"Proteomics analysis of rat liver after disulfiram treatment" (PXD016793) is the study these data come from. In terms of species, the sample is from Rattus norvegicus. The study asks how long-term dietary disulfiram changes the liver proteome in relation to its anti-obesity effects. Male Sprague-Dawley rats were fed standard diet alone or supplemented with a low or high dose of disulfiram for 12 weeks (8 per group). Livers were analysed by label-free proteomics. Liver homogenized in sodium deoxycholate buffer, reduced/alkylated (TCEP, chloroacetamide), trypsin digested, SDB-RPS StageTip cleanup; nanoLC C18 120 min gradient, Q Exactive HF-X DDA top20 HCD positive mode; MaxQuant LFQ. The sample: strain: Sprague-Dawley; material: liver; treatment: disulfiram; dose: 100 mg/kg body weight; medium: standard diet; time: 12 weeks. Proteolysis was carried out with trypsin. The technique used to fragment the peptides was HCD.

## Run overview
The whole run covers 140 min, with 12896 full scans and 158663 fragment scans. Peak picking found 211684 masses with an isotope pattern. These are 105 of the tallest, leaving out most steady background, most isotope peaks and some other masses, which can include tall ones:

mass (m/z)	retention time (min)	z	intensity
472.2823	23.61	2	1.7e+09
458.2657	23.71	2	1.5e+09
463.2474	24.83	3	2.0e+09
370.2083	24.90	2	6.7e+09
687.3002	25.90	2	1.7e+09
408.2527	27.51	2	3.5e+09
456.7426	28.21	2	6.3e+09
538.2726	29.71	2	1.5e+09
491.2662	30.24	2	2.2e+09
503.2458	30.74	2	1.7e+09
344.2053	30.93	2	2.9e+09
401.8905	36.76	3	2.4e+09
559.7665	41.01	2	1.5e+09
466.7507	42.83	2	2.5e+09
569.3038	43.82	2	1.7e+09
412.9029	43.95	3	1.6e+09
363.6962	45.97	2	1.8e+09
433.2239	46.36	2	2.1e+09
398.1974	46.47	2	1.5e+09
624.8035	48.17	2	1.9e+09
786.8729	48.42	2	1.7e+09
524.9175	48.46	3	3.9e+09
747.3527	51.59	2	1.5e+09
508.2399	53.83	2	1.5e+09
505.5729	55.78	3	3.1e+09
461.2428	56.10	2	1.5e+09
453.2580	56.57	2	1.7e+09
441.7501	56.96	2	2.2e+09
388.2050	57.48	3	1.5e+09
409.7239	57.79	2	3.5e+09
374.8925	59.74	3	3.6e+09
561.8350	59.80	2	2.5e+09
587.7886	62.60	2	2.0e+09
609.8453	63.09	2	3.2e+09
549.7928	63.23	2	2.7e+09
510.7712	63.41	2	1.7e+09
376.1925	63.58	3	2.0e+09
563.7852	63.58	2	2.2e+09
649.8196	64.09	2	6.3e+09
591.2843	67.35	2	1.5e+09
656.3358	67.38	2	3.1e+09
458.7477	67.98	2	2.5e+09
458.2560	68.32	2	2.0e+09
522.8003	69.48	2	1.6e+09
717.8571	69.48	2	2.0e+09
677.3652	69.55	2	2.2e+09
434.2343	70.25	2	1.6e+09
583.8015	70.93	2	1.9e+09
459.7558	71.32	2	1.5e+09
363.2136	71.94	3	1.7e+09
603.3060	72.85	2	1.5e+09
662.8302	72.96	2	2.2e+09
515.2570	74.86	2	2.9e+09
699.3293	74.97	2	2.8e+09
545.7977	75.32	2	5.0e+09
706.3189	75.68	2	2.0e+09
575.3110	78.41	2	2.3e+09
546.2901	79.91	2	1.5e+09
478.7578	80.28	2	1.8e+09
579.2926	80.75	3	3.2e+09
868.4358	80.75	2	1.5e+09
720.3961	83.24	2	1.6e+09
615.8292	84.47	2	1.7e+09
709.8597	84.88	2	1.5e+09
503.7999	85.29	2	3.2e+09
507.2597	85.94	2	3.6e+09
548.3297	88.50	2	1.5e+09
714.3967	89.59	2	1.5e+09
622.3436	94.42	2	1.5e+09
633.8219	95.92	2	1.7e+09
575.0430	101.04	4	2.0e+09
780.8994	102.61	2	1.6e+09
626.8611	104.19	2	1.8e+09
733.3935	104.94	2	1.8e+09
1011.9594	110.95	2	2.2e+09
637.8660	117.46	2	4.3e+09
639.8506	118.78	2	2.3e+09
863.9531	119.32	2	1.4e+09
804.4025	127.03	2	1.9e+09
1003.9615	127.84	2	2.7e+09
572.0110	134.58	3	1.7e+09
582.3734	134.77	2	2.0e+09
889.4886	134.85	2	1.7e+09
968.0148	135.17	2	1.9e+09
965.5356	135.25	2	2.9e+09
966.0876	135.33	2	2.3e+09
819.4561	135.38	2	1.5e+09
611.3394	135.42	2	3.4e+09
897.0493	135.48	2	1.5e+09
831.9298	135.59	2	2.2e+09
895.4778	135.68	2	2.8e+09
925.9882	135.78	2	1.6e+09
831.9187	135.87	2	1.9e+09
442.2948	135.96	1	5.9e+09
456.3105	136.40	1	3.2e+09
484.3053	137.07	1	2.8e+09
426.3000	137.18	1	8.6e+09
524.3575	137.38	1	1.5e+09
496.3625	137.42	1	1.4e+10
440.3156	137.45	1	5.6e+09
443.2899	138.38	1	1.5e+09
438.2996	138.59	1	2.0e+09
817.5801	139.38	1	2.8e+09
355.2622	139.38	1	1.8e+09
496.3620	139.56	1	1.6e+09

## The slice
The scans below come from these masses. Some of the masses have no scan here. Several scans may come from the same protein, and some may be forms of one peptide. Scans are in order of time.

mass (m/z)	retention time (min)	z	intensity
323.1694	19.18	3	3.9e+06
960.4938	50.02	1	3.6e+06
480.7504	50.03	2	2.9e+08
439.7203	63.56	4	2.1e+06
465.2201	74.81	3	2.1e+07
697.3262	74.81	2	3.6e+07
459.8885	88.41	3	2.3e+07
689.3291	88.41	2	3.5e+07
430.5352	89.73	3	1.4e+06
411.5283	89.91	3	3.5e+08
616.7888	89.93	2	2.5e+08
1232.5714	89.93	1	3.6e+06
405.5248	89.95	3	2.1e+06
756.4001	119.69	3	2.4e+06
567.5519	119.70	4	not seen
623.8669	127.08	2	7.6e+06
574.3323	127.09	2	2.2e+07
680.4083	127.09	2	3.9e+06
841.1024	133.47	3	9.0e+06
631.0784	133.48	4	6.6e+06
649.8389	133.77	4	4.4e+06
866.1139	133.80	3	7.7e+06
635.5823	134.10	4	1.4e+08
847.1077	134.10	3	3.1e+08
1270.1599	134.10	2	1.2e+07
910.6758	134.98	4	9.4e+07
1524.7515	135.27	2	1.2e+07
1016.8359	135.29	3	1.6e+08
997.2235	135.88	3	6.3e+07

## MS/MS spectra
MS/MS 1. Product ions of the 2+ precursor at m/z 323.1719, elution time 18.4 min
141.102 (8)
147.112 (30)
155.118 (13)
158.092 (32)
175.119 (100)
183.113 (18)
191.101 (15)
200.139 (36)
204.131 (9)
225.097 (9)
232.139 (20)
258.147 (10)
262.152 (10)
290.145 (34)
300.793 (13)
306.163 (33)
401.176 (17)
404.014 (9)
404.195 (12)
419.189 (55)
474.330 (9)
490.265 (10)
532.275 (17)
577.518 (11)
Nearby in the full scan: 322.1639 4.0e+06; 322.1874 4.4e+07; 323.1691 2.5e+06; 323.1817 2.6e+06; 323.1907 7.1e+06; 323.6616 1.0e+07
Peaks accounted for: none made
Best match: not identified

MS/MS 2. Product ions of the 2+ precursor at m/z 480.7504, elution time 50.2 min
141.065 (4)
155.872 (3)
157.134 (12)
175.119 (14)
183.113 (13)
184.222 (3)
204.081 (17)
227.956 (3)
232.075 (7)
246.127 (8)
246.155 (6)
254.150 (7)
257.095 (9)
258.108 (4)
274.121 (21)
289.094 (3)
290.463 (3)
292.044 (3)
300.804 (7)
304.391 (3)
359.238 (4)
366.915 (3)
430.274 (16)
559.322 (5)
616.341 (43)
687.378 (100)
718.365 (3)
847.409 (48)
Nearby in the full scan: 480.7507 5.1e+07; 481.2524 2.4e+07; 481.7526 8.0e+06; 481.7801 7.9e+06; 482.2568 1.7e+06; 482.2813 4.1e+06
Peaks accounted for:
| m/z | ion |
|---|---|
| 175.119 | y1 |
| 204.081 | int. C(cam)A-CO |
| 232.075 | int. C(cam)A |
| 246.127 | a2 |
| 246.155 | y2 |
| 258.108 | int. AGE |
| 274.121 | b2 |
| 289.094 | int. C(cam)AG |
| 359.238 | y3 |
| 430.274 | y4 |
| 559.322 | y5 |
| 616.341 | y6 |
| 687.378 | y7 |
| 847.409 | y8 |
Best match: IC(cam)AGEALAR
Conf.: very strong, 99%
Source protein: Cytochrome P450 2C11 (Cyp2c11, P08683)

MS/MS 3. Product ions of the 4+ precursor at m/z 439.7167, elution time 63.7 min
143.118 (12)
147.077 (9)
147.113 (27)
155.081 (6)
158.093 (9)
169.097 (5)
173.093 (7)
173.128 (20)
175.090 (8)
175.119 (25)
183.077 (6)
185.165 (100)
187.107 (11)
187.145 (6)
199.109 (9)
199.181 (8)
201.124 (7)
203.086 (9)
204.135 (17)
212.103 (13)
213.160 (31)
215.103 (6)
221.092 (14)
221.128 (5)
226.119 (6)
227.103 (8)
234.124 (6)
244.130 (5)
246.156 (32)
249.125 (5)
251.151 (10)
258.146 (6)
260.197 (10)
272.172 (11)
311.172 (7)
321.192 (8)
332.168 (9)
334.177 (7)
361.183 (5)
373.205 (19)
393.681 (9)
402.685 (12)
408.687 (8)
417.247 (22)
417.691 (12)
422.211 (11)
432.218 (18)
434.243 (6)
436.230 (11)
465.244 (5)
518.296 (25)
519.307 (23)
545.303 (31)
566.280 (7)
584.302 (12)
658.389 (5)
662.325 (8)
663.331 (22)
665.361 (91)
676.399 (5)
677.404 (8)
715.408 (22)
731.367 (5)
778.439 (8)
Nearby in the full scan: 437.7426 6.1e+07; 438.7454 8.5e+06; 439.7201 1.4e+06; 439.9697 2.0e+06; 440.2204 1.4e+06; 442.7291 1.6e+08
Peaks accounted for:
| m/z | ion |
|---|---|
| 147.077 | a2 |
| 147.113 | y1 |
| 187.107 | y3++ |
| 244.130 | y4++ |
| 258.146 | y2-H2O |
| 373.205 | y3 |
| 584.302 | y5 |
| 731.367 | y6 |
Best match: SSILHDDKEFPNPEK
Conf.: weak, 60%
Next best: other (weak, 40%)
Source protein: Cytochrome P450 2C11 (Cyp2c11, P08683), if the peptide is right

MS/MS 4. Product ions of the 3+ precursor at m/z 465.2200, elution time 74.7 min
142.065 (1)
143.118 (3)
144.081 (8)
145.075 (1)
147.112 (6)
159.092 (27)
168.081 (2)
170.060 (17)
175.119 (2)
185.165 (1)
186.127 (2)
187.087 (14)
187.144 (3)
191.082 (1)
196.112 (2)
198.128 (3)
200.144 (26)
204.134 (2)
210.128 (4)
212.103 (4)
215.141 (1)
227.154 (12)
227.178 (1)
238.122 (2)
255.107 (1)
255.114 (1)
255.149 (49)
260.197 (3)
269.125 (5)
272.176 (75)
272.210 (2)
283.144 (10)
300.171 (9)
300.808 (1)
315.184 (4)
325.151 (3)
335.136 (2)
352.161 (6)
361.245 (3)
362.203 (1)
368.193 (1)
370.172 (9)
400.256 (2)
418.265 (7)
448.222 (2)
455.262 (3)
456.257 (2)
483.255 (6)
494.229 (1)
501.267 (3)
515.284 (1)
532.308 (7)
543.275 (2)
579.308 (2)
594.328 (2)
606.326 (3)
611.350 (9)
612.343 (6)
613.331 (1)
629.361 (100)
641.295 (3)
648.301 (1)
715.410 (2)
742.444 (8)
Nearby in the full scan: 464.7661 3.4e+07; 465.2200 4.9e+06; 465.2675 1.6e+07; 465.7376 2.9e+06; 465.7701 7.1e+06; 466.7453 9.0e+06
Peaks accounted for:
| m/z | ion |
|---|---|
| 147.112 | y1 |
| 204.134 | y2 |
| 362.203 | y4 |
| 494.229 | b4 |
| 606.326 | y6 |
| 641.295 | b5 |
Best match: KSDYFM(ox)PFSAGK
Conf.: strong, 90%
Source protein: Cytochrome P450 2C11 (Cyp2c11, P08683) (or a close relative)
Further peaks fit a co-eluting peptide: WLPNGTLK [z=2] - y2 260.197, b2 300.171, y3 361.245, y4 418.265, y5 532.308, y6 629.361, y7 742.444

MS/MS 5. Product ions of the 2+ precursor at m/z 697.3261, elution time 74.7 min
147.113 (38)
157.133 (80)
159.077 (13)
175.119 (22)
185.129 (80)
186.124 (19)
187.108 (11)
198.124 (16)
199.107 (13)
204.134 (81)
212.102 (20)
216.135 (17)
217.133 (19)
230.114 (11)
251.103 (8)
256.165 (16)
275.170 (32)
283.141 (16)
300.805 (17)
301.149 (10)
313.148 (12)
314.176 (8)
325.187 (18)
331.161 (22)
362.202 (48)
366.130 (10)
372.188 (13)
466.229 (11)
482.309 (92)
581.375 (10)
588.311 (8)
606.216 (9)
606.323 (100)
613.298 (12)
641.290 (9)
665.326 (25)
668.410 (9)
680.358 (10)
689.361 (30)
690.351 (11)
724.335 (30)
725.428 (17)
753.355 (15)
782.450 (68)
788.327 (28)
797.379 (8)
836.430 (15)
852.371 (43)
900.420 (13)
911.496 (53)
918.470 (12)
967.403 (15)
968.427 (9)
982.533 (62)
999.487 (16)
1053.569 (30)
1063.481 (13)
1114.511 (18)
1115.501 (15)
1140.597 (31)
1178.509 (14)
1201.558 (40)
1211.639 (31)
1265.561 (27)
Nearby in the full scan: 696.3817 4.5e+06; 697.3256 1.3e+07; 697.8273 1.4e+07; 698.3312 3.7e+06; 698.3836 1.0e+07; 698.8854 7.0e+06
Same neutral mass as scan 4, at another charge and at about the same time. Recurring here: that scan's b5, y1, y2, y4 and y6.
Peaks accounted for:
| m/z | ion |
|---|---|
| 147.113 | y1 |
| 186.124 | y2-H2O |
| 187.108 | y2-NH3 |
| 198.124 | b2-H2O |
| 199.107 | b2-NH3 |
| 204.134 | y2 |
| 216.135 | b2 |
| 275.170 | y3 |
| 313.148 | b3-H2O |
| 331.161 | b3 |
| 362.202 | y4 |
| 366.130 | int. SDY |
| 588.311 | y6-H2O |
| 606.323 | y6 |
| 613.298 | a5 |
| 641.290 | b5 |
| 665.326 | p-CH4SO++ |
| 689.361 | y7-CH4SO |
| 753.355 | y7 |
| 788.327 | b6 |
| 836.430 | y8-CH4SO |
| 900.420 | y8 |
| 999.487 | y9-CH4SO |
| 1063.481 | y9 |
| 1114.511 | y10-CH4SO |
| 1178.509 | y10 |
| 1265.561 | y11 |
Best match: KSDYFM(ox)PFSAGK
Conf.: very strong, 99%
Source protein: Cytochrome P450 2C11 (Cyp2c11, P08683) (or a close relative)

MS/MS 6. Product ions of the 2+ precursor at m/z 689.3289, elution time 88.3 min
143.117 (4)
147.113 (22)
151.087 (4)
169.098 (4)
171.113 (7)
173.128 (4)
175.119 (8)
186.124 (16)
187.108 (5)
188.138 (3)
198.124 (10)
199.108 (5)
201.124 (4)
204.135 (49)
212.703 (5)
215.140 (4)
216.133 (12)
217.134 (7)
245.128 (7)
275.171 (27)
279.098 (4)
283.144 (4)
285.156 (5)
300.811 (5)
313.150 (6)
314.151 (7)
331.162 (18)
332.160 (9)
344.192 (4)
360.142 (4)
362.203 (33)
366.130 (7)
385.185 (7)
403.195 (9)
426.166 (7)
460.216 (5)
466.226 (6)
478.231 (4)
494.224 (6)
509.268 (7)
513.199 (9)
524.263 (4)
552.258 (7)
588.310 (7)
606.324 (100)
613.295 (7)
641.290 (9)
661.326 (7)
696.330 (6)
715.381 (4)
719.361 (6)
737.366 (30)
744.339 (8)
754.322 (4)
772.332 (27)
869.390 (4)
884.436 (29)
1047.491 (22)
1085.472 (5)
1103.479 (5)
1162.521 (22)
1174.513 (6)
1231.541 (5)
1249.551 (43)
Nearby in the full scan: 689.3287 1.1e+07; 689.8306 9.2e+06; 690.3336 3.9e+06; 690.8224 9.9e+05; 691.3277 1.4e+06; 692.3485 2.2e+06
Compared with scan 5, this peptide measures about 15.99 Da lighter. Recurring here: that scan's b2, b3, b5, y1, y2, y3, y4 and y6. Moved by the same mass: scan 5's b6 to 772.332, y7 to 737.366, y8 to 884.436, y9 to 1047.491, y10 to 1162.521.
Peaks accounted for:
| m/z | ion |
|---|---|
| 147.113 | y1 |
| 186.124 | y2-H2O |
| 187.108 | y2-NH3 |
| 188.138 | a2 |
| 198.124 | b2-H2O |
| 199.108 | b2-NH3 |
| 204.135 | y2 |
| 216.133 | b2 |
| 217.134 | int. PF-CO |
| 245.128 | int. PF |
| 275.171 | y3 |
| 279.098 | int. DY |
| 313.150 | b3-H2O |
| 314.151 | int. PFS-H2O |
| 331.162 | b3 |
| 332.160 | int. PFS |
| 344.192 | y4-H2O |
| 362.203 | y4 |
| 366.130 | int. SDY |
| 403.195 | int. PFSA |
| 426.166 | int. DYF |
| 460.216 | int. PFSAG |
| 466.226 | a4 |
| 494.224 | b4 |
| 509.268 | y5 |
| 513.199 | int. SDYF |
| 588.310 | y6-H2O |
| 606.324 | y6 |
| 613.295 | a5 |
| 641.290 | b5 |
| 719.361 | y7-H2O |
| 737.366 | y7 |
| 744.339 | a6 |
| 754.322 | b6-H2O |
| 772.332 | b6 |
| 869.390 | b7 |
| 884.436 | y8 |
| 1047.491 | y9 |
| 1085.472 | b9-H2O |
| 1103.479 | b9 |
| 1162.521 | y10 |
| 1174.513 | b10 |
| 1231.541 | b11 |
| 1249.551 | y11 |
Best match: KSDYFMPFSAGK
Conf.: very strong, 99%
Source protein: Cytochrome P450 2C11 (Cyp2c11, P08683) (or a close relative)

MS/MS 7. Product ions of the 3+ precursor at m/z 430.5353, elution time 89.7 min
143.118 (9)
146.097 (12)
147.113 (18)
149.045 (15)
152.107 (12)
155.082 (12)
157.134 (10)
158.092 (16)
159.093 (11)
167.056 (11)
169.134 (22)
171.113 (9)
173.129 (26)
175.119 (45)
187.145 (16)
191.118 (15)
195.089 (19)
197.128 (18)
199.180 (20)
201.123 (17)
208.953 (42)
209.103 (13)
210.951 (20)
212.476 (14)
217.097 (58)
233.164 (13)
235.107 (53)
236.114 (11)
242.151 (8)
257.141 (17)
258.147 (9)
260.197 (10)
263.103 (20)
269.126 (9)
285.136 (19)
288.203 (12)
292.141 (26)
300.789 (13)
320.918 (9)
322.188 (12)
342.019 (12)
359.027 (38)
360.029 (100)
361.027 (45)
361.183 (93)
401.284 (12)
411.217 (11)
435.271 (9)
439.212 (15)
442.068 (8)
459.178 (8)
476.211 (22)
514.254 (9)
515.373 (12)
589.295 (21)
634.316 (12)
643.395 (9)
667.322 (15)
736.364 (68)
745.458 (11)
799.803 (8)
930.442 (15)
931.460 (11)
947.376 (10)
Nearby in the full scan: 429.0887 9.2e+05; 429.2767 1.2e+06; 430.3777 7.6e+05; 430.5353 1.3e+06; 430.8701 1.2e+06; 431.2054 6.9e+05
Peaks accounted for:
| m/z | ion |
|---|---|
| 158.092 | y1-NH3 |
| 175.119 | y1 |
| 235.107 | a2 |
| 263.103 | b2 |
| 292.141 | int. PGH |
| 361.183 | y2 |
| 439.212 | int. PGHF |
| 476.211 | y3 |
| 514.254 | y8++ |
| 589.295 | y4 |
| 667.322 | int. PGHFLD |
| 736.364 | y5 |
| 930.442 | y7 |
Best match: FDPGHFLDE(cam)R
Conf.: moderate, 75%
Next best: other (very weak, 25%)
Source protein: Cytochrome P450 2C11 (Cyp2c11, P08683), if the peptide is right

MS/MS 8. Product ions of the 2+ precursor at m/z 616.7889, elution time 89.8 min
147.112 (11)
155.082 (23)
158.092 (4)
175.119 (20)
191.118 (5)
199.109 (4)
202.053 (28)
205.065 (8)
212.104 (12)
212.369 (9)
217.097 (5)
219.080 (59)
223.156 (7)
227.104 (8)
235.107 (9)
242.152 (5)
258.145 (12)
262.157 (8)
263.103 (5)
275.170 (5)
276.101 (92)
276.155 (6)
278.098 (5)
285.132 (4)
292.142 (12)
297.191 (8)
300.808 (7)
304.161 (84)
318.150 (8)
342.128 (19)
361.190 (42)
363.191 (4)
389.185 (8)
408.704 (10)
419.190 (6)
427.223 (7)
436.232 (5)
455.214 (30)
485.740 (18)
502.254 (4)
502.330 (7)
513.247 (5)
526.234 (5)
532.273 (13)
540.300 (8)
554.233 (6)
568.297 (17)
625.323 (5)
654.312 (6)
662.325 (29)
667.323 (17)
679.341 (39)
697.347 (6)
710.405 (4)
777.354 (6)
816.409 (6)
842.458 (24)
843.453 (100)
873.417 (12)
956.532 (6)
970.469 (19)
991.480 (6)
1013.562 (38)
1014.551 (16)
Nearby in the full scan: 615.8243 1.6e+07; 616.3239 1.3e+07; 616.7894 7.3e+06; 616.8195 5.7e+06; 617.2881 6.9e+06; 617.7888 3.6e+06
Peaks accounted for:
| m/z | ion |
|---|---|
| 158.092 | y1-NH3 |
| 175.119 | y1 |
| 235.107 | a2 |
| 263.103 | b2 |
| 292.142 | int. PGH |
| 304.161 | y2 |
| 408.704 | y6++ |
| 419.190 | y3 |
| 485.740 | y8++ |
| 513.247 | int. HFLD |
| 532.273 | y4 |
| 554.233 | b5 |
| 667.323 | int. PGHFLD |
| 679.341 | y5 |
| 873.417 | y7 |
| 970.469 | y8 |
Best match: FDPGHFLDER
Conf.: very strong, 99%
Source protein: Cytochrome P450 2C11 (Cyp2c11, P08683)

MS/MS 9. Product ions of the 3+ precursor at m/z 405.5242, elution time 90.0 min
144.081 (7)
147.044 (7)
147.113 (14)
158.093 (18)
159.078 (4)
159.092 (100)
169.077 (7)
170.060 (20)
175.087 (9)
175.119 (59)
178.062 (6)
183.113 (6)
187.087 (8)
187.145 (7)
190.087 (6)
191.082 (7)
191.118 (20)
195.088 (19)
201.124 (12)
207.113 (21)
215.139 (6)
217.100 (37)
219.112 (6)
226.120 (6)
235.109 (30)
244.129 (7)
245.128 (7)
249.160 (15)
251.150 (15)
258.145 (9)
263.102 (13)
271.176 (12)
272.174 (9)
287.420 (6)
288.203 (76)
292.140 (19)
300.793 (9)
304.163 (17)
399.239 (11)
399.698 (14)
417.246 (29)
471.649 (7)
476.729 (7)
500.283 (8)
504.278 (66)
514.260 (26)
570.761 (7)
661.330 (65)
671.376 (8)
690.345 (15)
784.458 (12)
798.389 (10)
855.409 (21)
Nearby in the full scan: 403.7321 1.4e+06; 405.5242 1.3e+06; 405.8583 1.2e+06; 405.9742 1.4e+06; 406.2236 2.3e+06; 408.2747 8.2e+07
Against scan 8, this peptide measures about 18.01 Da lighter. The peaks in common include that scan's b2, y1 and y2. Shifted by that mass, divided by the ion's charge: scan 8's y4 to 514.260, y5 to 661.330, y6++ to 399.698, y7 to 855.409.
Peaks accounted for:
| m/z | ion |
|---|---|
| 158.093 | y1-NH3 |
| 175.119 | y1 |
| 235.109 | a2 |
| 263.102 | b2 |
| 292.140 | int. PGH |
| 304.163 | y2 |
| 399.698 | y6++ |
| 514.260 | y4 |
| 661.330 | y5 |
| 798.389 | y6 |
| 855.409 | y7 |
Best match: FDPGHFLD(-h2o)ER
Conf.: strong, 85%
Next best: other (very weak, 15%)
Source protein: Cytochrome P450 2C11 (Cyp2c11, P08683)

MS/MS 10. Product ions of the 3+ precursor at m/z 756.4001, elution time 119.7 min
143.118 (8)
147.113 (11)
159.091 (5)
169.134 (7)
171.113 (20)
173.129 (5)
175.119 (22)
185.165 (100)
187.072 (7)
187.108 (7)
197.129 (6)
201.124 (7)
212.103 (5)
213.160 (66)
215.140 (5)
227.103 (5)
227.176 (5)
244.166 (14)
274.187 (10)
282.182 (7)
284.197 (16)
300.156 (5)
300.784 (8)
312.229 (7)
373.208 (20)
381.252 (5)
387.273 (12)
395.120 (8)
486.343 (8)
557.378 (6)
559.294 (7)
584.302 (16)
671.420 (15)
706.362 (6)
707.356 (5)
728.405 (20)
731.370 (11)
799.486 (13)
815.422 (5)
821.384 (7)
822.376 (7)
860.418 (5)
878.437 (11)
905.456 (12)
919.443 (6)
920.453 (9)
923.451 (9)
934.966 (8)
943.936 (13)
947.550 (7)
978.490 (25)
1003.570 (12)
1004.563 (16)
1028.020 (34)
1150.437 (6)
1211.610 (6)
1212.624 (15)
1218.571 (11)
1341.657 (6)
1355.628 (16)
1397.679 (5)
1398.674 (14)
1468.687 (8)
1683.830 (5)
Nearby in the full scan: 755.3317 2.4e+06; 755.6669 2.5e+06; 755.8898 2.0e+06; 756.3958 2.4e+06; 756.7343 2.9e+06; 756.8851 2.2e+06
Peaks accounted for:
| m/z | ion |
|---|---|
| 147.113 | y1 |
| 173.129 | int. SL-CO |
| 185.165 | a2 |
| 187.108 | y3++ |
| 201.124 | int. SL |
| 212.103 | int. PN |
| 213.160 | b2 |
| 227.103 | int. PE |
| 227.176 | int. IL |
| 312.229 | b3 |
| 373.208 | y3 |
| 381.252 | b4-H2O |
| 584.302 | y5 |
| 731.370 | y6 |
| 799.486 | b8 |
| 860.418 | y7 |
| 878.437 | y15++ |
| 934.966 | y16++ |
| 978.490 | y17++ |
| 1028.020 | y18++ |
| 1218.571 | y10 |
| 1355.628 | y11 |
| 1468.687 | y12 |
Best match: VIVSLSSILHDDKEFPNPEK
Conf.: very strong, 99%
Source protein: Cytochrome P450 2C11 (Cyp2c11, P08683)

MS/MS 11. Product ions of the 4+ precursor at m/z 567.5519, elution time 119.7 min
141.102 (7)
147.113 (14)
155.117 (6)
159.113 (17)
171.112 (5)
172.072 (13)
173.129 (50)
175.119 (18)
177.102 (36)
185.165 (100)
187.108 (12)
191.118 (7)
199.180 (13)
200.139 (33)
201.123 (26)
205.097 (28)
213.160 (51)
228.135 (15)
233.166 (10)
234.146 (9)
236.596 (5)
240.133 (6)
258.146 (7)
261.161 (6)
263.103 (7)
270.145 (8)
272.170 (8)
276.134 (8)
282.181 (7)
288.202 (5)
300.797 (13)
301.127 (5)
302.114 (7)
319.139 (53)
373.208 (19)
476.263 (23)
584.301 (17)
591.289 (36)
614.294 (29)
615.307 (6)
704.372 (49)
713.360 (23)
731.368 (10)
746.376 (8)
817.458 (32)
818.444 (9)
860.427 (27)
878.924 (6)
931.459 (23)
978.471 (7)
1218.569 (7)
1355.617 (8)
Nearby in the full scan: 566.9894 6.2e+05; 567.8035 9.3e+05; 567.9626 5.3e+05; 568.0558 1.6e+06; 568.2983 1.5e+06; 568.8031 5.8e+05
The same neutral mass as scan 10, at another charge and at about the same time. The peaks in common include scan 10's y3, y3++, y5, y6, y7, y10, y11 and y17++.
Peaks accounted for:
| m/z | ion |
|---|---|
| 147.113 | y1 |
| 185.165 | a2 |
| 187.108 | y3++ |
| 213.160 | b2 |
| 258.146 | y2-H2O |
| 373.208 | y3 |
| 584.301 | y5 |
| 713.360 | y6-H2O |
| 731.368 | y6 |
| 860.427 | y7 |
| 978.471 | y17++ |
| 1218.569 | y10 |
| 1355.617 | y11 |
Best match: VIVSLSSILHDDKEFPNPEK
Conf.: strong, 90%
Source protein: Cytochrome P450 2C11 (Cyp2c11, P08683)

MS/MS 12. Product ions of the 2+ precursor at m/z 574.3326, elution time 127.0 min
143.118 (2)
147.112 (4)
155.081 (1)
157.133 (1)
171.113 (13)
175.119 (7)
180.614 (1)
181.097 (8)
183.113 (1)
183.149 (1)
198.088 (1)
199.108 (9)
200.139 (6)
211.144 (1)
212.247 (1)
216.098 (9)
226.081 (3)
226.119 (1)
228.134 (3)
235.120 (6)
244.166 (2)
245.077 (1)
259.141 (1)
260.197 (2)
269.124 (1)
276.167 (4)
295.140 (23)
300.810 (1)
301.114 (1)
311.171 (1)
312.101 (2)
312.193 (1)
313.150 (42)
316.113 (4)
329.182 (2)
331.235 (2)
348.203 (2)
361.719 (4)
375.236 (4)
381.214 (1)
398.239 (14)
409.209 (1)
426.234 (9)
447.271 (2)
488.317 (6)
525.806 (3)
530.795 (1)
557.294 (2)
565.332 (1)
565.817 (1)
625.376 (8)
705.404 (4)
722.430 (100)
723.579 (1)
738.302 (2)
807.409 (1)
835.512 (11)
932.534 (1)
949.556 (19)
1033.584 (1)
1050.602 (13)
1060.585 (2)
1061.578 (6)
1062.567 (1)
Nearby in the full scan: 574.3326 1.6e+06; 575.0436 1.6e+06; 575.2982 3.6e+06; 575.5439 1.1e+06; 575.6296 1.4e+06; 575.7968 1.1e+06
Peaks accounted for:
| m/z | ion |
|---|---|
| 171.113 | a2 |
| 175.119 | y1 |
| 181.097 | b2-H2O |
| 183.149 | int. LP-CO |
| 198.088 | int. TN-H2O |
| 199.108 | b2 |
| 200.139 | int. NL-CO |
| 211.144 | int. LP |
| 216.098 | int. TN |
| 228.134 | int. NL |
| 235.120 | int. PH |
| 259.141 | y2-NH3 |
| 276.167 | y2 |
| 295.140 | b3-H2O |
| 311.171 | int. TNL-H2O |
| 313.150 | b3 |
| 329.182 | int. TNL |
| 348.203 | int. LPH |
| 361.719 | y6++ |
| 375.236 | y3 |
| 398.239 | a4 |
| 409.209 | b4-NH3 |
| 426.234 | b4 |
| 447.271 | int. PHLV |
| 488.317 | y4 |
| 525.806 | y9++ |
| 565.332 | p-H2O++ |
| 565.817 | p-NH3++ |
| 625.376 | y5 |
| 705.404 | y6-NH3 |
| 722.430 | y6 |
| 835.512 | y7 |
| 932.534 | y8-NH3 |
| 949.556 | y8 |
| 1033.584 | y9-NH3 |
| 1050.602 | y9 |
Best match: PTNLPHLVTR
Conf.: very strong, 99%
Source protein: Cytochrome P450 2C11 (Cyp2c11, P08683)

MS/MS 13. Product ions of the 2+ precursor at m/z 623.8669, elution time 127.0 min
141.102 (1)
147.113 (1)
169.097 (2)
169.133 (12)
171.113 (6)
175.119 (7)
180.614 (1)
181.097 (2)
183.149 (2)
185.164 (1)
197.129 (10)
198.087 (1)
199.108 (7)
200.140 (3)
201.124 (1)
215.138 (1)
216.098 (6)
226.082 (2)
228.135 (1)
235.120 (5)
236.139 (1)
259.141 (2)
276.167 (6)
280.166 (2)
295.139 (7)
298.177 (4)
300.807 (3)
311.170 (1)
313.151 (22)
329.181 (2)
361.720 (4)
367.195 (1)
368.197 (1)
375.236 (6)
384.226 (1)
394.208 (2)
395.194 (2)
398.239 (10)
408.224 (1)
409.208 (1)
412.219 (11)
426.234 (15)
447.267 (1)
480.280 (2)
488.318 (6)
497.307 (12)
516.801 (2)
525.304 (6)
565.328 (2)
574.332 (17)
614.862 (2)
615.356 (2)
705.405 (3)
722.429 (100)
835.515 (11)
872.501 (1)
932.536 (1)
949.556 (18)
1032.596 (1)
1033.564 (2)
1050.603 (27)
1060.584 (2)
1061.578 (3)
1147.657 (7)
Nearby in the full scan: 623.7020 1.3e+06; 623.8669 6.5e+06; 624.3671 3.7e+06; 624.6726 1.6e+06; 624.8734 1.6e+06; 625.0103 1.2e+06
Against scan 12, the neutral mass is about 99.07 Da heavier. The two peak together, so the shorter may have broken off the longer in the ion source. Shared peaks include scan 12's y2, y3, y4, y6, y6++, y7, y8 and y9. Shifted by that mass: scan 12's b2 to 298.177 (b3 here), b3 to 412.219 (b4 here), b4 to 525.304 (b5 here).
Peaks accounted for:
| m/z | ion |
|---|---|
| 169.133 | a2 |
| 171.113 | int. PT-CO |
| 175.119 | y1 |
| 181.097 | int. PT-H2O |
| 197.129 | b2 |
| 198.087 | int. TN-H2O |
| 199.108 | int. PT |
| 200.140 | int. NL-CO |
| 201.124 | int. VT |
| 216.098 | int. TN |
| 228.135 | int. NL |
| 235.120 | int. PH |
| 259.141 | y2-NH3 |
| 276.167 | y2 |
| 280.166 | b3-H2O |
| 295.139 | int. PTN-H2O |
| 298.177 | b3 |
| 311.170 | int. TNL-H2O |
| 313.151 | int. PTN |
| 329.181 | int. TNL |
| 361.720 | y6++ |
| 375.236 | y3 |
| 384.226 | a4 |
| 394.208 | b4-H2O |
| 395.194 | b4-NH3 |
| 412.219 | b4 |
| 426.234 | int. PTNL |
| 488.318 | y4 |
| 497.307 | a5 |
| 516.801 | y9-H2O++ |
| 525.304 | b5 |
| 565.328 | y10-H2O++ |
| 574.332 | y10++ |
| 614.862 | p-H2O++ |
| 615.356 | p-NH3++ |
| 705.405 | y6-NH3 |
| 722.429 | y6 |
| 835.515 | y7 |
| 872.501 | b8 |
| 932.536 | y8-NH3 |
| 949.556 | y8 |
| 1032.596 | y9-H2O |
| 1050.603 | y9 |
| 1147.657 | y10 |
Best match: VPTNLPHLVTR
Conf.: very strong, 99%
Source protein: Cytochrome P450 2C11 (Cyp2c11, P08683)

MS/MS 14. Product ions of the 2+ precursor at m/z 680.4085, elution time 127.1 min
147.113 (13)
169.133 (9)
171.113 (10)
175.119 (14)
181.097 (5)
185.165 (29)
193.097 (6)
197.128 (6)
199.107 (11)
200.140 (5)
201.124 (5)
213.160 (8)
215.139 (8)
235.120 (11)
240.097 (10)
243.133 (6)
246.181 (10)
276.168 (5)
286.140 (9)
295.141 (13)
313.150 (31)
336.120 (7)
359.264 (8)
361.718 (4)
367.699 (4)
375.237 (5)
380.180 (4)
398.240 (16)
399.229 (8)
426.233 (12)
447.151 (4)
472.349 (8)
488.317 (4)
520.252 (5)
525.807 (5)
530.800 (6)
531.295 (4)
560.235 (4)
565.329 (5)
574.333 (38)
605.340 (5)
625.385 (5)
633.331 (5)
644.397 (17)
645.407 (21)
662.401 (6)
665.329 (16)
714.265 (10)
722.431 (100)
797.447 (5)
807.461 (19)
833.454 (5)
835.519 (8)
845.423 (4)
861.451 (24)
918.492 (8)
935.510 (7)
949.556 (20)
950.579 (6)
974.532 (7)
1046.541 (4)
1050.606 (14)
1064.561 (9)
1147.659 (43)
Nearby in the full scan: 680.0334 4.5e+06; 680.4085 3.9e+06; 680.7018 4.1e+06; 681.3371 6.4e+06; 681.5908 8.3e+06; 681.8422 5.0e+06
Relative to scan 13, the neutral mass is about 113.08 Da heavier. The two peak together, so the shorter may have broken off the longer in the ion source. The peaks in common include scan 13's y4, y6, y6++, y7, y8, y9, y10 and y10++.
Peaks accounted for:
| m/z | ion |
|---|---|
| 169.133 | int. VP-CO |
| 171.113 | int. PT-CO |
| 175.119 | y1 |
| 181.097 | int. PT-H2O |
| 185.165 | a2 |
| 197.128 | int. VP |
| 199.107 | int. PT |
| 201.124 | int. VT |
| 213.160 | b2 |
| 235.120 | int. PH |
| 276.168 | y2 |
| 295.141 | int. PTN-H2O |
| 313.150 | int. PTN |
| 361.718 | y6++ |
| 375.237 | y3 |
| 426.233 | int. PTNL |
| 488.317 | y4 |
| 525.807 | y9++ |
| 565.329 | y10-H2O++ |
| 574.333 | y10++ |
| 625.385 | y5 |
| 722.431 | y6 |
| 835.519 | y7 |
| 949.556 | y8 |
| 1050.606 | y9 |
| 1147.659 | y10 |
Best match: LVPTNLPHLVTR
Conf.: very strong, 99%
Source protein: Cytochrome P450 2C11 (Cyp2c11, P08683)

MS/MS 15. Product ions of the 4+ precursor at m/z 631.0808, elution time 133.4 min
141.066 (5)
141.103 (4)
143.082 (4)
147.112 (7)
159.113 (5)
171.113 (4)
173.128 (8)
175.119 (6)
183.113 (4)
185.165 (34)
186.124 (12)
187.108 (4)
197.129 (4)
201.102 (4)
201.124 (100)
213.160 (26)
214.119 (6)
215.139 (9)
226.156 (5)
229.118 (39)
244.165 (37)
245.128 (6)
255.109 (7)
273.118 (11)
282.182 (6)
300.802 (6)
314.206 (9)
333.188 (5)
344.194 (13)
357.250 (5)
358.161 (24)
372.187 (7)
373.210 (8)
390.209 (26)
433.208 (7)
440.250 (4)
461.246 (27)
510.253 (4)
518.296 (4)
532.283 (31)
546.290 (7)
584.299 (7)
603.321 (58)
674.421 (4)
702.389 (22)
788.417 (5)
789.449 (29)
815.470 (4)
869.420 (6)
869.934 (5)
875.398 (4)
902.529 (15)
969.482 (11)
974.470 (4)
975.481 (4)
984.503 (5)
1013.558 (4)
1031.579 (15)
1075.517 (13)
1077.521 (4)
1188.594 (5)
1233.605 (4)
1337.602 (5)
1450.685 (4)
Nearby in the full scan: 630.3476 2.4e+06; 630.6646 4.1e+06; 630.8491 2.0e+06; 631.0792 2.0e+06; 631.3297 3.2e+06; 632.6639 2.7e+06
Peaks accounted for:
| m/z | ion |
|---|---|
| 141.066 | b2-H2O |
| 147.112 | y1 |
| 187.108 | y3++ |
| 245.128 | a3 |
| 255.109 | b3-H2O |
| 273.118 | b3 |
| 344.194 | a4 |
| 372.187 | b4 |
| 373.210 | y3 |
| 584.299 | y5 |
| 788.417 | y21+++ |
| 869.420 | y15++ |
| 969.482 | y17++ |
| 1337.602 | y11 |
| 1450.685 | y12 |
Best match: GTNVIVSLSSILHD(-h2o)DKEFPNPEK
Conf.: very weak, 15%
Next best: GTNVIVSLSSILHDD(-h2o)KEFPNPEK (very weak, 15%); GTNVIVSLSSILHDDKE(-h2o)FPNPEK (very weak, 5%); other (moderate, 65%)
The site of the modification is ambiguous.
Source protein: Cytochrome P450 2C11 (Cyp2c11, P08683), if the peptide is right

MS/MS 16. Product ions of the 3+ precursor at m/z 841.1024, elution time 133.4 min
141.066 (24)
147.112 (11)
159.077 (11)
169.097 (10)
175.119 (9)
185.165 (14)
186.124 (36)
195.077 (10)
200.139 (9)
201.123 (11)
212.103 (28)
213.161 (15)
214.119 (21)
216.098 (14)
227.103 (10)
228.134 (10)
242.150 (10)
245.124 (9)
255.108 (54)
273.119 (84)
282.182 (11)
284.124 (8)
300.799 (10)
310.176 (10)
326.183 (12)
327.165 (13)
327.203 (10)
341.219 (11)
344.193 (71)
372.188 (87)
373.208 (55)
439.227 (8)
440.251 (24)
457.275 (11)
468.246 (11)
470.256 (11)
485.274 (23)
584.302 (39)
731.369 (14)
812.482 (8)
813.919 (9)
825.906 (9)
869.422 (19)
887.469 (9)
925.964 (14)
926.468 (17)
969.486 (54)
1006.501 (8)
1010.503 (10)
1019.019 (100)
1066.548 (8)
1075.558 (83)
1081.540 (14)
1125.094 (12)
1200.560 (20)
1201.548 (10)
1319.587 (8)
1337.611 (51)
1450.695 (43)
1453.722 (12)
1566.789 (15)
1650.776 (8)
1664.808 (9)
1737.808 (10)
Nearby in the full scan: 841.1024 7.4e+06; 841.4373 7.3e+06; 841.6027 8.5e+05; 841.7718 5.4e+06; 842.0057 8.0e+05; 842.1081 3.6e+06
Peaks accounted for:
| m/z | ion |
|---|---|
| 141.066 | b2-H2O |
| 147.112 | y1 |
| 159.077 | b2 |
| 185.165 | int. VI-CO |
| 186.124 | int. NV-CO |
| 201.123 | int. SL |
| 212.103 | int. PN |
| 213.161 | int. VI |
| 214.119 | int. NV |
| 216.098 | int. TN |
| 227.103 | int. PE |
| 245.124 | a3 |
| 255.108 | b3-H2O |
| 273.119 | b3 |
| 327.203 | int. NVI |
| 344.193 | a4 |
| 372.188 | b4 |
| 373.208 | y3 |
| 457.275 | a5 |
| 468.246 | b5-NH3 |
| 485.274 | b5 |
| 584.302 | y5 |
| 731.369 | y6 |
| 825.906 | y14++ |
| 869.422 | y15++ |
| 925.964 | y16++ |
| 926.468 | y16++ isotope |
| 1010.503 | y18-NH3++ |
| 1019.019 | y18++ |
| 1075.558 | y19++ |
| 1125.094 | y20++ |
| 1200.560 | y10 |
| 1319.587 | y11-H2O |
| 1337.611 | y11 |
| 1450.695 | y12 |
Best match: GTNVIVSLSSILHD(-h2o)DKEFPNPEK
Conf.: weak, 40%
Next best: GTNVIVSLSSILHDD(-h2o)KEFPNPEK (weak, 40%); GTNVIVSLSSILHDDKE(-h2o)FPNPEK (very weak, 10%)
The site of the modification is ambiguous.
Source protein: Cytochrome P450 2C11 (Cyp2c11, P08683)

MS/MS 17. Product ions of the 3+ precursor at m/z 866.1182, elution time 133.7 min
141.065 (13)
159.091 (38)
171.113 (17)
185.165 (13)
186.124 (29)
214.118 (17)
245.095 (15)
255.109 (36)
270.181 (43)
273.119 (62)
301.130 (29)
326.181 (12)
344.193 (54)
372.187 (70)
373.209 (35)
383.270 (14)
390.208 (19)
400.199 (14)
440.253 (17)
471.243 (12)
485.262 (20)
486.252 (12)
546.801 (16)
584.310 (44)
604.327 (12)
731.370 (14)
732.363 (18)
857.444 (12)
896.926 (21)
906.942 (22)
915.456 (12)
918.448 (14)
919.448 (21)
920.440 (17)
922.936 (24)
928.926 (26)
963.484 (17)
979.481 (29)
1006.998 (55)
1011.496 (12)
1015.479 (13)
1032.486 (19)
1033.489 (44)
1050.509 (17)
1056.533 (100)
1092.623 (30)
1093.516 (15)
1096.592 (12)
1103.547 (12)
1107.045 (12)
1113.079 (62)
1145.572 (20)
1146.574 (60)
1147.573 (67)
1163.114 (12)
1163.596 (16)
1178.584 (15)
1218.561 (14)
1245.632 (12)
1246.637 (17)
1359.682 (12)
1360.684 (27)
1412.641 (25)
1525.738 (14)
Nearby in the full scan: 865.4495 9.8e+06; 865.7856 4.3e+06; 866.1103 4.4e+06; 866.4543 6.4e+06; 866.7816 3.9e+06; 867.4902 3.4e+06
Compared with scan 11, the neutral mass is about 329.15 Da heavier. Recurring here: that scan's y3, y5, y6 and y10.
Peaks accounted for:
| m/z | ion |
|---|---|
| 141.065 | b2-H2O |
| 255.109 | b3-H2O |
| 273.119 | b3 |
| 344.193 | a4 |
| 372.187 | b4 |
| 373.209 | y3 |
| 486.252 | y8-NH3++ |
| 584.310 | y5 |
| 731.370 | y6 |
| 906.942 | y15++ |
| 963.484 | y16++ |
| 1056.533 | y18++ |
| 1103.547 | y9 |
| 1113.079 | y19++ |
| 1218.561 | y10 |
| 1412.641 | y11 |
| 1525.738 | y12 |
Best match: GTNVIVSLSSILH(cam)DDKEFPNPEK
Conf.: strong, 90%
Source protein: Cytochrome P450 2C11 (Cyp2c11, P08683)

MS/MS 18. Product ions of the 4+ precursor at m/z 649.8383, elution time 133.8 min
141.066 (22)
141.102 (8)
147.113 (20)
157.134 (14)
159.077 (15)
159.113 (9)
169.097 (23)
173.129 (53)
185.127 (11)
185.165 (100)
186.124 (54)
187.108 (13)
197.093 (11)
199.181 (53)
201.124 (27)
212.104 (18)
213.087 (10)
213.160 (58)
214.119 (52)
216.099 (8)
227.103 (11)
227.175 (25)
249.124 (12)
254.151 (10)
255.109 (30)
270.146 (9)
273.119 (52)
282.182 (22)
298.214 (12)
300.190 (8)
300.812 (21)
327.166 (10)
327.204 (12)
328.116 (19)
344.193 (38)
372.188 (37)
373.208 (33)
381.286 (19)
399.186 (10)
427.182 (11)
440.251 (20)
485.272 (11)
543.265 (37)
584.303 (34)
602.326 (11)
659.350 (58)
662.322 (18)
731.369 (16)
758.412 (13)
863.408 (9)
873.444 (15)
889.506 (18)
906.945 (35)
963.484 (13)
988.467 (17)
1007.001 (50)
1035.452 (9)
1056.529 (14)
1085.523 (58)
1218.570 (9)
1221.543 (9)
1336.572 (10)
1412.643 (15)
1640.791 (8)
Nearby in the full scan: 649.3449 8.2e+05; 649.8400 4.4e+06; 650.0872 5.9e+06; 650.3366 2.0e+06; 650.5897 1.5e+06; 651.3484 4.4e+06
Same neutral mass as scan 17, at another charge and at about the same time. Recurring here: scan 17's y3, y5, y6, y10, y11, y15++, y16++ and y18++.
Peaks accounted for:
| m/z | ion |
|---|---|
| 141.066 | b2-H2O |
| 147.113 | y1 |
| 159.077 | b2 |
| 187.108 | y3++ |
| 255.109 | b3-H2O |
| 273.119 | b3 |
| 282.182 | int. IVS-H2O |
| 300.190 | int. IVS |
| 327.204 | int. NVI |
| 344.193 | a4 |
| 372.188 | b4 |
| 373.208 | y3 |
| 485.272 | b5 |
| 543.265 | y9-H2O++ |
| 584.303 | y5 |
| 731.369 | y6 |
| 906.945 | y15++ |
| 963.484 | y16++ |
| 1056.529 | y18++ |
| 1085.523 | y9-H2O |
| 1218.570 | y10 |
| 1412.643 | y11 |
Best match: GTNVIVSLSSILH(cam)DDKEFPNPEK
Conf.: moderate, 75%
Next best: GTNVIVSLSSILHDDK(cam)EFPNPEK (very weak, 10%); other (very weak, 15%)
The site of the modification is ambiguous.
Source protein: Cytochrome P450 2C11 (Cyp2c11, P08683)

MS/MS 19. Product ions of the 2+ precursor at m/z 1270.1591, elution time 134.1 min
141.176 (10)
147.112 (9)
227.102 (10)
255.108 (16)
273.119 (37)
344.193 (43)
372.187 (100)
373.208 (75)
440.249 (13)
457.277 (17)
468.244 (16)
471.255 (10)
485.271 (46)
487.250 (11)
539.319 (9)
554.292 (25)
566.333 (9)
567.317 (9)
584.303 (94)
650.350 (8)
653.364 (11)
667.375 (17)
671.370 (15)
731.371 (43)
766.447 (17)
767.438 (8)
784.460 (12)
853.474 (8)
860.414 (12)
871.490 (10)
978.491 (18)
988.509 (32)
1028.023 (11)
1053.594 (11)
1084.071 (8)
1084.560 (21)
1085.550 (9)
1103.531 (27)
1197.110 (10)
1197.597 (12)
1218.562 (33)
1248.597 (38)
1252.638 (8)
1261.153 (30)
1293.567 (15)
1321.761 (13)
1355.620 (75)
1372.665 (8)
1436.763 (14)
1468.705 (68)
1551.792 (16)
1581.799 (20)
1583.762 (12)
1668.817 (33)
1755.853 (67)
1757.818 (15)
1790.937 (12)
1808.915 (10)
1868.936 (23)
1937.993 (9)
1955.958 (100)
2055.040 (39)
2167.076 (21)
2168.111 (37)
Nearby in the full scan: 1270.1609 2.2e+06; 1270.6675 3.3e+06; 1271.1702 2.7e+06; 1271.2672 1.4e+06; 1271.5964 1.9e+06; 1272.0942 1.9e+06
Relative to scan 17, this peptide measures about 57.03 Da lighter. Shared peaks include scan 17's b3, b4, y3, y5, y6, y9 and y10. Shifted by that mass, divided by the ion's charge: scan 17's y11 to 1355.620, y12 to 1468.705, y18++ to 1028.023, y19++ to 1084.560.
Peaks accounted for:
| m/z | ion |
|---|---|
| 147.112 | y1 |
| 227.102 | int. PE |
| 255.108 | b3-H2O |
| 273.119 | b3 |
| 344.193 | a4 |
| 372.187 | b4 |
| 373.208 | y3 |
| 457.277 | a5 |
| 468.244 | b5-NH3 |
| 485.271 | b5 |
| 487.250 | y4 |
| 566.333 | b6-H2O |
| 567.317 | b6-NH3 |
| 584.303 | y5 |
| 653.364 | b7-H2O |
| 671.370 | b7 |
| 731.371 | y6 |
| 766.447 | b8-H2O |
| 767.438 | b8-NH3 |
| 784.460 | b8 |
| 853.474 | b9-H2O |
| 860.414 | y7 |
| 871.490 | b9 |
| 988.509 | y8 |
| 1028.023 | y18++ |
| 1053.594 | b11-H2O |
| 1084.560 | y19++ |
| 1103.531 | y9 |
| 1197.110 | b22++ |
| 1218.562 | y10 |
| 1261.153 | p-H2O++ |
| 1321.761 | b13 |
| 1355.620 | y11 |
| 1436.763 | b14 |
| 1468.705 | y12 |
| 1551.792 | b15 |
| 1581.799 | y13 |
| 1668.817 | y14 |
| 1755.853 | y15 |
| 1790.937 | b17-H2O |
| 1808.915 | b17 |
| 1868.936 | y16 |
| 1937.993 | b18-H2O |
| 1955.958 | y17 |
| 2055.040 | y18 |
| 2167.076 | b20 |
| 2168.111 | y19 |
Best match: GTNVIVSLSSILHDDKEFPNPEK
Conf.: very strong, 99%
Source protein: Cytochrome P450 2C11 (Cyp2c11, P08683)

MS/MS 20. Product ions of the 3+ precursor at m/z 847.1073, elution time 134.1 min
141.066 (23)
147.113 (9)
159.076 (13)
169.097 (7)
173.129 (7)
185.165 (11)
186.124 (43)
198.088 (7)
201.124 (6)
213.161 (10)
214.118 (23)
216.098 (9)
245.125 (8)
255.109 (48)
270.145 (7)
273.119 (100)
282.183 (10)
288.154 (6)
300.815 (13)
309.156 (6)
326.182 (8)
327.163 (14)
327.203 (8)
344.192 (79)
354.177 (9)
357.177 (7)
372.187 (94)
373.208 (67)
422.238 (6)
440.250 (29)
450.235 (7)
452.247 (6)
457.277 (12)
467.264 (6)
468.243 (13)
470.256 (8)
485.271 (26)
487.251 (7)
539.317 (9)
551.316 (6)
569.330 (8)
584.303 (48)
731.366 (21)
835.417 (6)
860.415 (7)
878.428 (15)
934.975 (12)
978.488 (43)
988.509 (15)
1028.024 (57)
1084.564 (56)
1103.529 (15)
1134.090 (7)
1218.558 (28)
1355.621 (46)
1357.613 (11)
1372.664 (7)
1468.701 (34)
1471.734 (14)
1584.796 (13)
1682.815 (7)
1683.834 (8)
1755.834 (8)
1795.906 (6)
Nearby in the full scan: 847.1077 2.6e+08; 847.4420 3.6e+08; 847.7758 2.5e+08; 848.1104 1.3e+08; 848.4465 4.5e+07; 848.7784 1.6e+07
Same neutral mass as scan 19, at another charge and at about the same time. Shared peaks include that scan's y7, y8, y9, y10, y11, y12, y18++ and y19++.
Peaks accounted for:
| m/z | ion |
|---|---|
| 141.066 | b2-H2O |
| 147.113 | y1 |
| 159.076 | b2 |
| 173.129 | int. SL-CO |
| 185.165 | int. VI-CO |
| 186.124 | int. NV-CO |
| 198.088 | int. TN-H2O |
| 201.124 | int. SL |
| 213.161 | int. VI |
| 214.118 | int. NV |
| 216.098 | int. TN |
| 245.125 | a3 |
| 255.109 | b3-H2O |
| 270.145 | int. SLS-H2O |
| 273.119 | b3 |
| 288.154 | int. SLS |
| 309.156 | int. PNP |
| 327.203 | int. NVI |
| 344.192 | a4 |
| 354.177 | b4-H2O |
| 372.187 | b4 |
| 373.208 | y3 |
| 457.277 | a5 |
| 467.264 | b5-H2O |
| 468.243 | b5-NH3 |
| 485.271 | b5 |
| 487.251 | y4 |
| 584.303 | y5 |
| 731.366 | y6 |
| 860.415 | y7 |
| 878.428 | y15++ |
| 934.975 | y16++ |
| 988.509 | y8 |
| 1028.024 | y18++ |
| 1084.564 | y19++ |
| 1103.529 | y9 |
| 1134.090 | y20++ |
| 1218.558 | y10 |
| 1355.621 | y11 |
| 1468.701 | y12 |
Best match: GTNVIVSLSSILHDDKEFPNPEK
Conf.: very strong, 99%
Source protein: Cytochrome P450 2C11 (Cyp2c11, P08683)

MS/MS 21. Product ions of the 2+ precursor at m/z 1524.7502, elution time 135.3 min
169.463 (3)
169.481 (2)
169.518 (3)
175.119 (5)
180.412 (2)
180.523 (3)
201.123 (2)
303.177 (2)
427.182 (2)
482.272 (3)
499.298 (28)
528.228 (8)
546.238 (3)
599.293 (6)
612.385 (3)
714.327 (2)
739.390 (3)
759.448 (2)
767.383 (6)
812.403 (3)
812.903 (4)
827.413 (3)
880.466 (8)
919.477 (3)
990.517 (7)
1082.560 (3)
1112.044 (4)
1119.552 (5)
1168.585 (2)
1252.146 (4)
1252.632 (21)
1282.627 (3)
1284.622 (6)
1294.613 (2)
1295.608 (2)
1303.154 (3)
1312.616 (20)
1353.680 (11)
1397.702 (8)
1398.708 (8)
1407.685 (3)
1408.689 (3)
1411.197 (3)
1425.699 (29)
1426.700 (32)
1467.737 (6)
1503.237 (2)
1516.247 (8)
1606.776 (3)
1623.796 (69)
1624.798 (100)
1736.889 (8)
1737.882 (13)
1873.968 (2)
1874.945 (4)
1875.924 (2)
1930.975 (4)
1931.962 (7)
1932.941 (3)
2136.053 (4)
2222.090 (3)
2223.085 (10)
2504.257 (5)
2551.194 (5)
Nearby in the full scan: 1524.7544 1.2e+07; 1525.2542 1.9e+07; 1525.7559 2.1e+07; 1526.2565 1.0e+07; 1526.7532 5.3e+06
Peaks accounted for:
| m/z | ion |
|---|---|
| 175.119 | y1 |
| 201.123 | a2 |
| 303.177 | y2 |
| 427.182 | b4-H2O |
| 482.272 | y4-NH3 |
| 499.298 | y4 |
| 528.228 | b5-H2O |
| 546.238 | b5 |
| 612.385 | y5 |
| 714.327 | b7 |
| 759.448 | y6 |
| 812.403 | y13++ |
| 812.903 | y13++ isotope |
| 827.413 | b8 |
| 919.477 | y7 |
| 990.517 | y8 |
| 1119.552 | y9 |
| 1252.146 | y22++ |
| 1282.627 | y10 |
| 1284.622 | a13 |
| 1294.613 | b13-H2O |
| 1295.608 | b13-H2O isotope |
| 1312.616 | b13 |
| 1397.702 | a14 |
| 1398.708 | a14 isotope |
| 1407.685 | b14-H2O |
| 1408.689 | b14-H2O isotope |
| 1425.699 | b14 |
| 1426.700 | b14 isotope |
| 1516.247 | p-NH3++ |
| 1606.776 | y13-NH3 |
| 1623.796 | y13 |
| 1624.798 | y13 isotope |
| 1736.889 | y14 |
| 1737.882 | y14 isotope |
| 1873.968 | y15 |
| 1930.975 | y16 |
| 1931.962 | y16 isotope |
| 2222.090 | y19 |
Best match: DIDTTPAISGFGHLPPFYEAC(cam)FIPVQR
Conf.: very strong, 99%
Source protein: Cytochrome P450 2C11 (Cyp2c11, P08683)

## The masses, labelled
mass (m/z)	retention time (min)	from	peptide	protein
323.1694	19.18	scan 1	unknown	-
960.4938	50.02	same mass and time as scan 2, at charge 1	IC(cam)AGEALAR	Cyp2c11
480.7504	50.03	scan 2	IC(cam)AGEALAR	Cyp2c11
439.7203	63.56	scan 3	SSILHDDKEFPNPEK (uncertain)	Cyp2c11, if the peptide is right
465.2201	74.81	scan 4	KSDYFM(ox)PFSAGK	Cyp2c11 (or a close relative)
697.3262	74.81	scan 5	KSDYFM(ox)PFSAGK	Cyp2c11 (or a close relative)
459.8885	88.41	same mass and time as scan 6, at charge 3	KSDYFMPFSAGK	Cyp2c11 (or a close relative)
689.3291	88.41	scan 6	KSDYFMPFSAGK	Cyp2c11 (or a close relative)
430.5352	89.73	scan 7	FDPGHFLDE(cam)R (uncertain)	Cyp2c11, if the peptide is right
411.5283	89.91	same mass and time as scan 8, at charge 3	FDPGHFLDER	Cyp2c11
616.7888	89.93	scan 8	FDPGHFLDER	Cyp2c11
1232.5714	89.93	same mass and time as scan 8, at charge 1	FDPGHFLDER	Cyp2c11
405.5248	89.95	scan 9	FDPGHFLD(-h2o)ER	Cyp2c11
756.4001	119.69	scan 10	VIVSLSSILHDDKEFPNPEK	Cyp2c11
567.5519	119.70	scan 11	VIVSLSSILHDDKEFPNPEK	Cyp2c11
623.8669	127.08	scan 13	VPTNLPHLVTR	Cyp2c11
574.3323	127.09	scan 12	PTNLPHLVTR	Cyp2c11
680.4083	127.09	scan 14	LVPTNLPHLVTR	Cyp2c11
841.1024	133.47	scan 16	GTNVIVSLSSILHD(-h2o)DKEFPNPEK (site uncertain)	Cyp2c11
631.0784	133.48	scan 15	GTNVIVSLSSILHD(-h2o)DKEFPNPEK (only a guess)	Cyp2c11, if the peptide is right
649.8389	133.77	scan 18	GTNVIVSLSSILH(cam)DDKEFPNPEK (site uncertain)	Cyp2c11
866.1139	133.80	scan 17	GTNVIVSLSSILH(cam)DDKEFPNPEK	Cyp2c11
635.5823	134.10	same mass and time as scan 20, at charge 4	GTNVIVSLSSILHDDKEFPNPEK	Cyp2c11
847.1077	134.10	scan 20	GTNVIVSLSSILHDDKEFPNPEK	Cyp2c11
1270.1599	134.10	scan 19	GTNVIVSLSSILHDDKEFPNPEK	Cyp2c11
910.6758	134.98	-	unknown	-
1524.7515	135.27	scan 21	DIDTTPAISGFGHLPPFYEAC(cam)FIPVQR	Cyp2c11
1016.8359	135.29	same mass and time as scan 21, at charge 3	DIDTTPAISGFGHLPPFYEAC(cam)FIPVQR	Cyp2c11
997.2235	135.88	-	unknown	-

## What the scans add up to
- Scans 2, 4, 5, 6, 8, 9, 10, 11, 12, 13, 14, 16, 17, 18, 19, 20 and 21: 9 peptides of Cytochrome P450 2C11 (Cyp2c11, P08683). These scans cover residues 361-372, 384-416, 421-432, 434-442 and 466-492 of its 500 residues. 1 of the peptides could also come from a close relative. Scans 3, 7 and 15 may belong here too.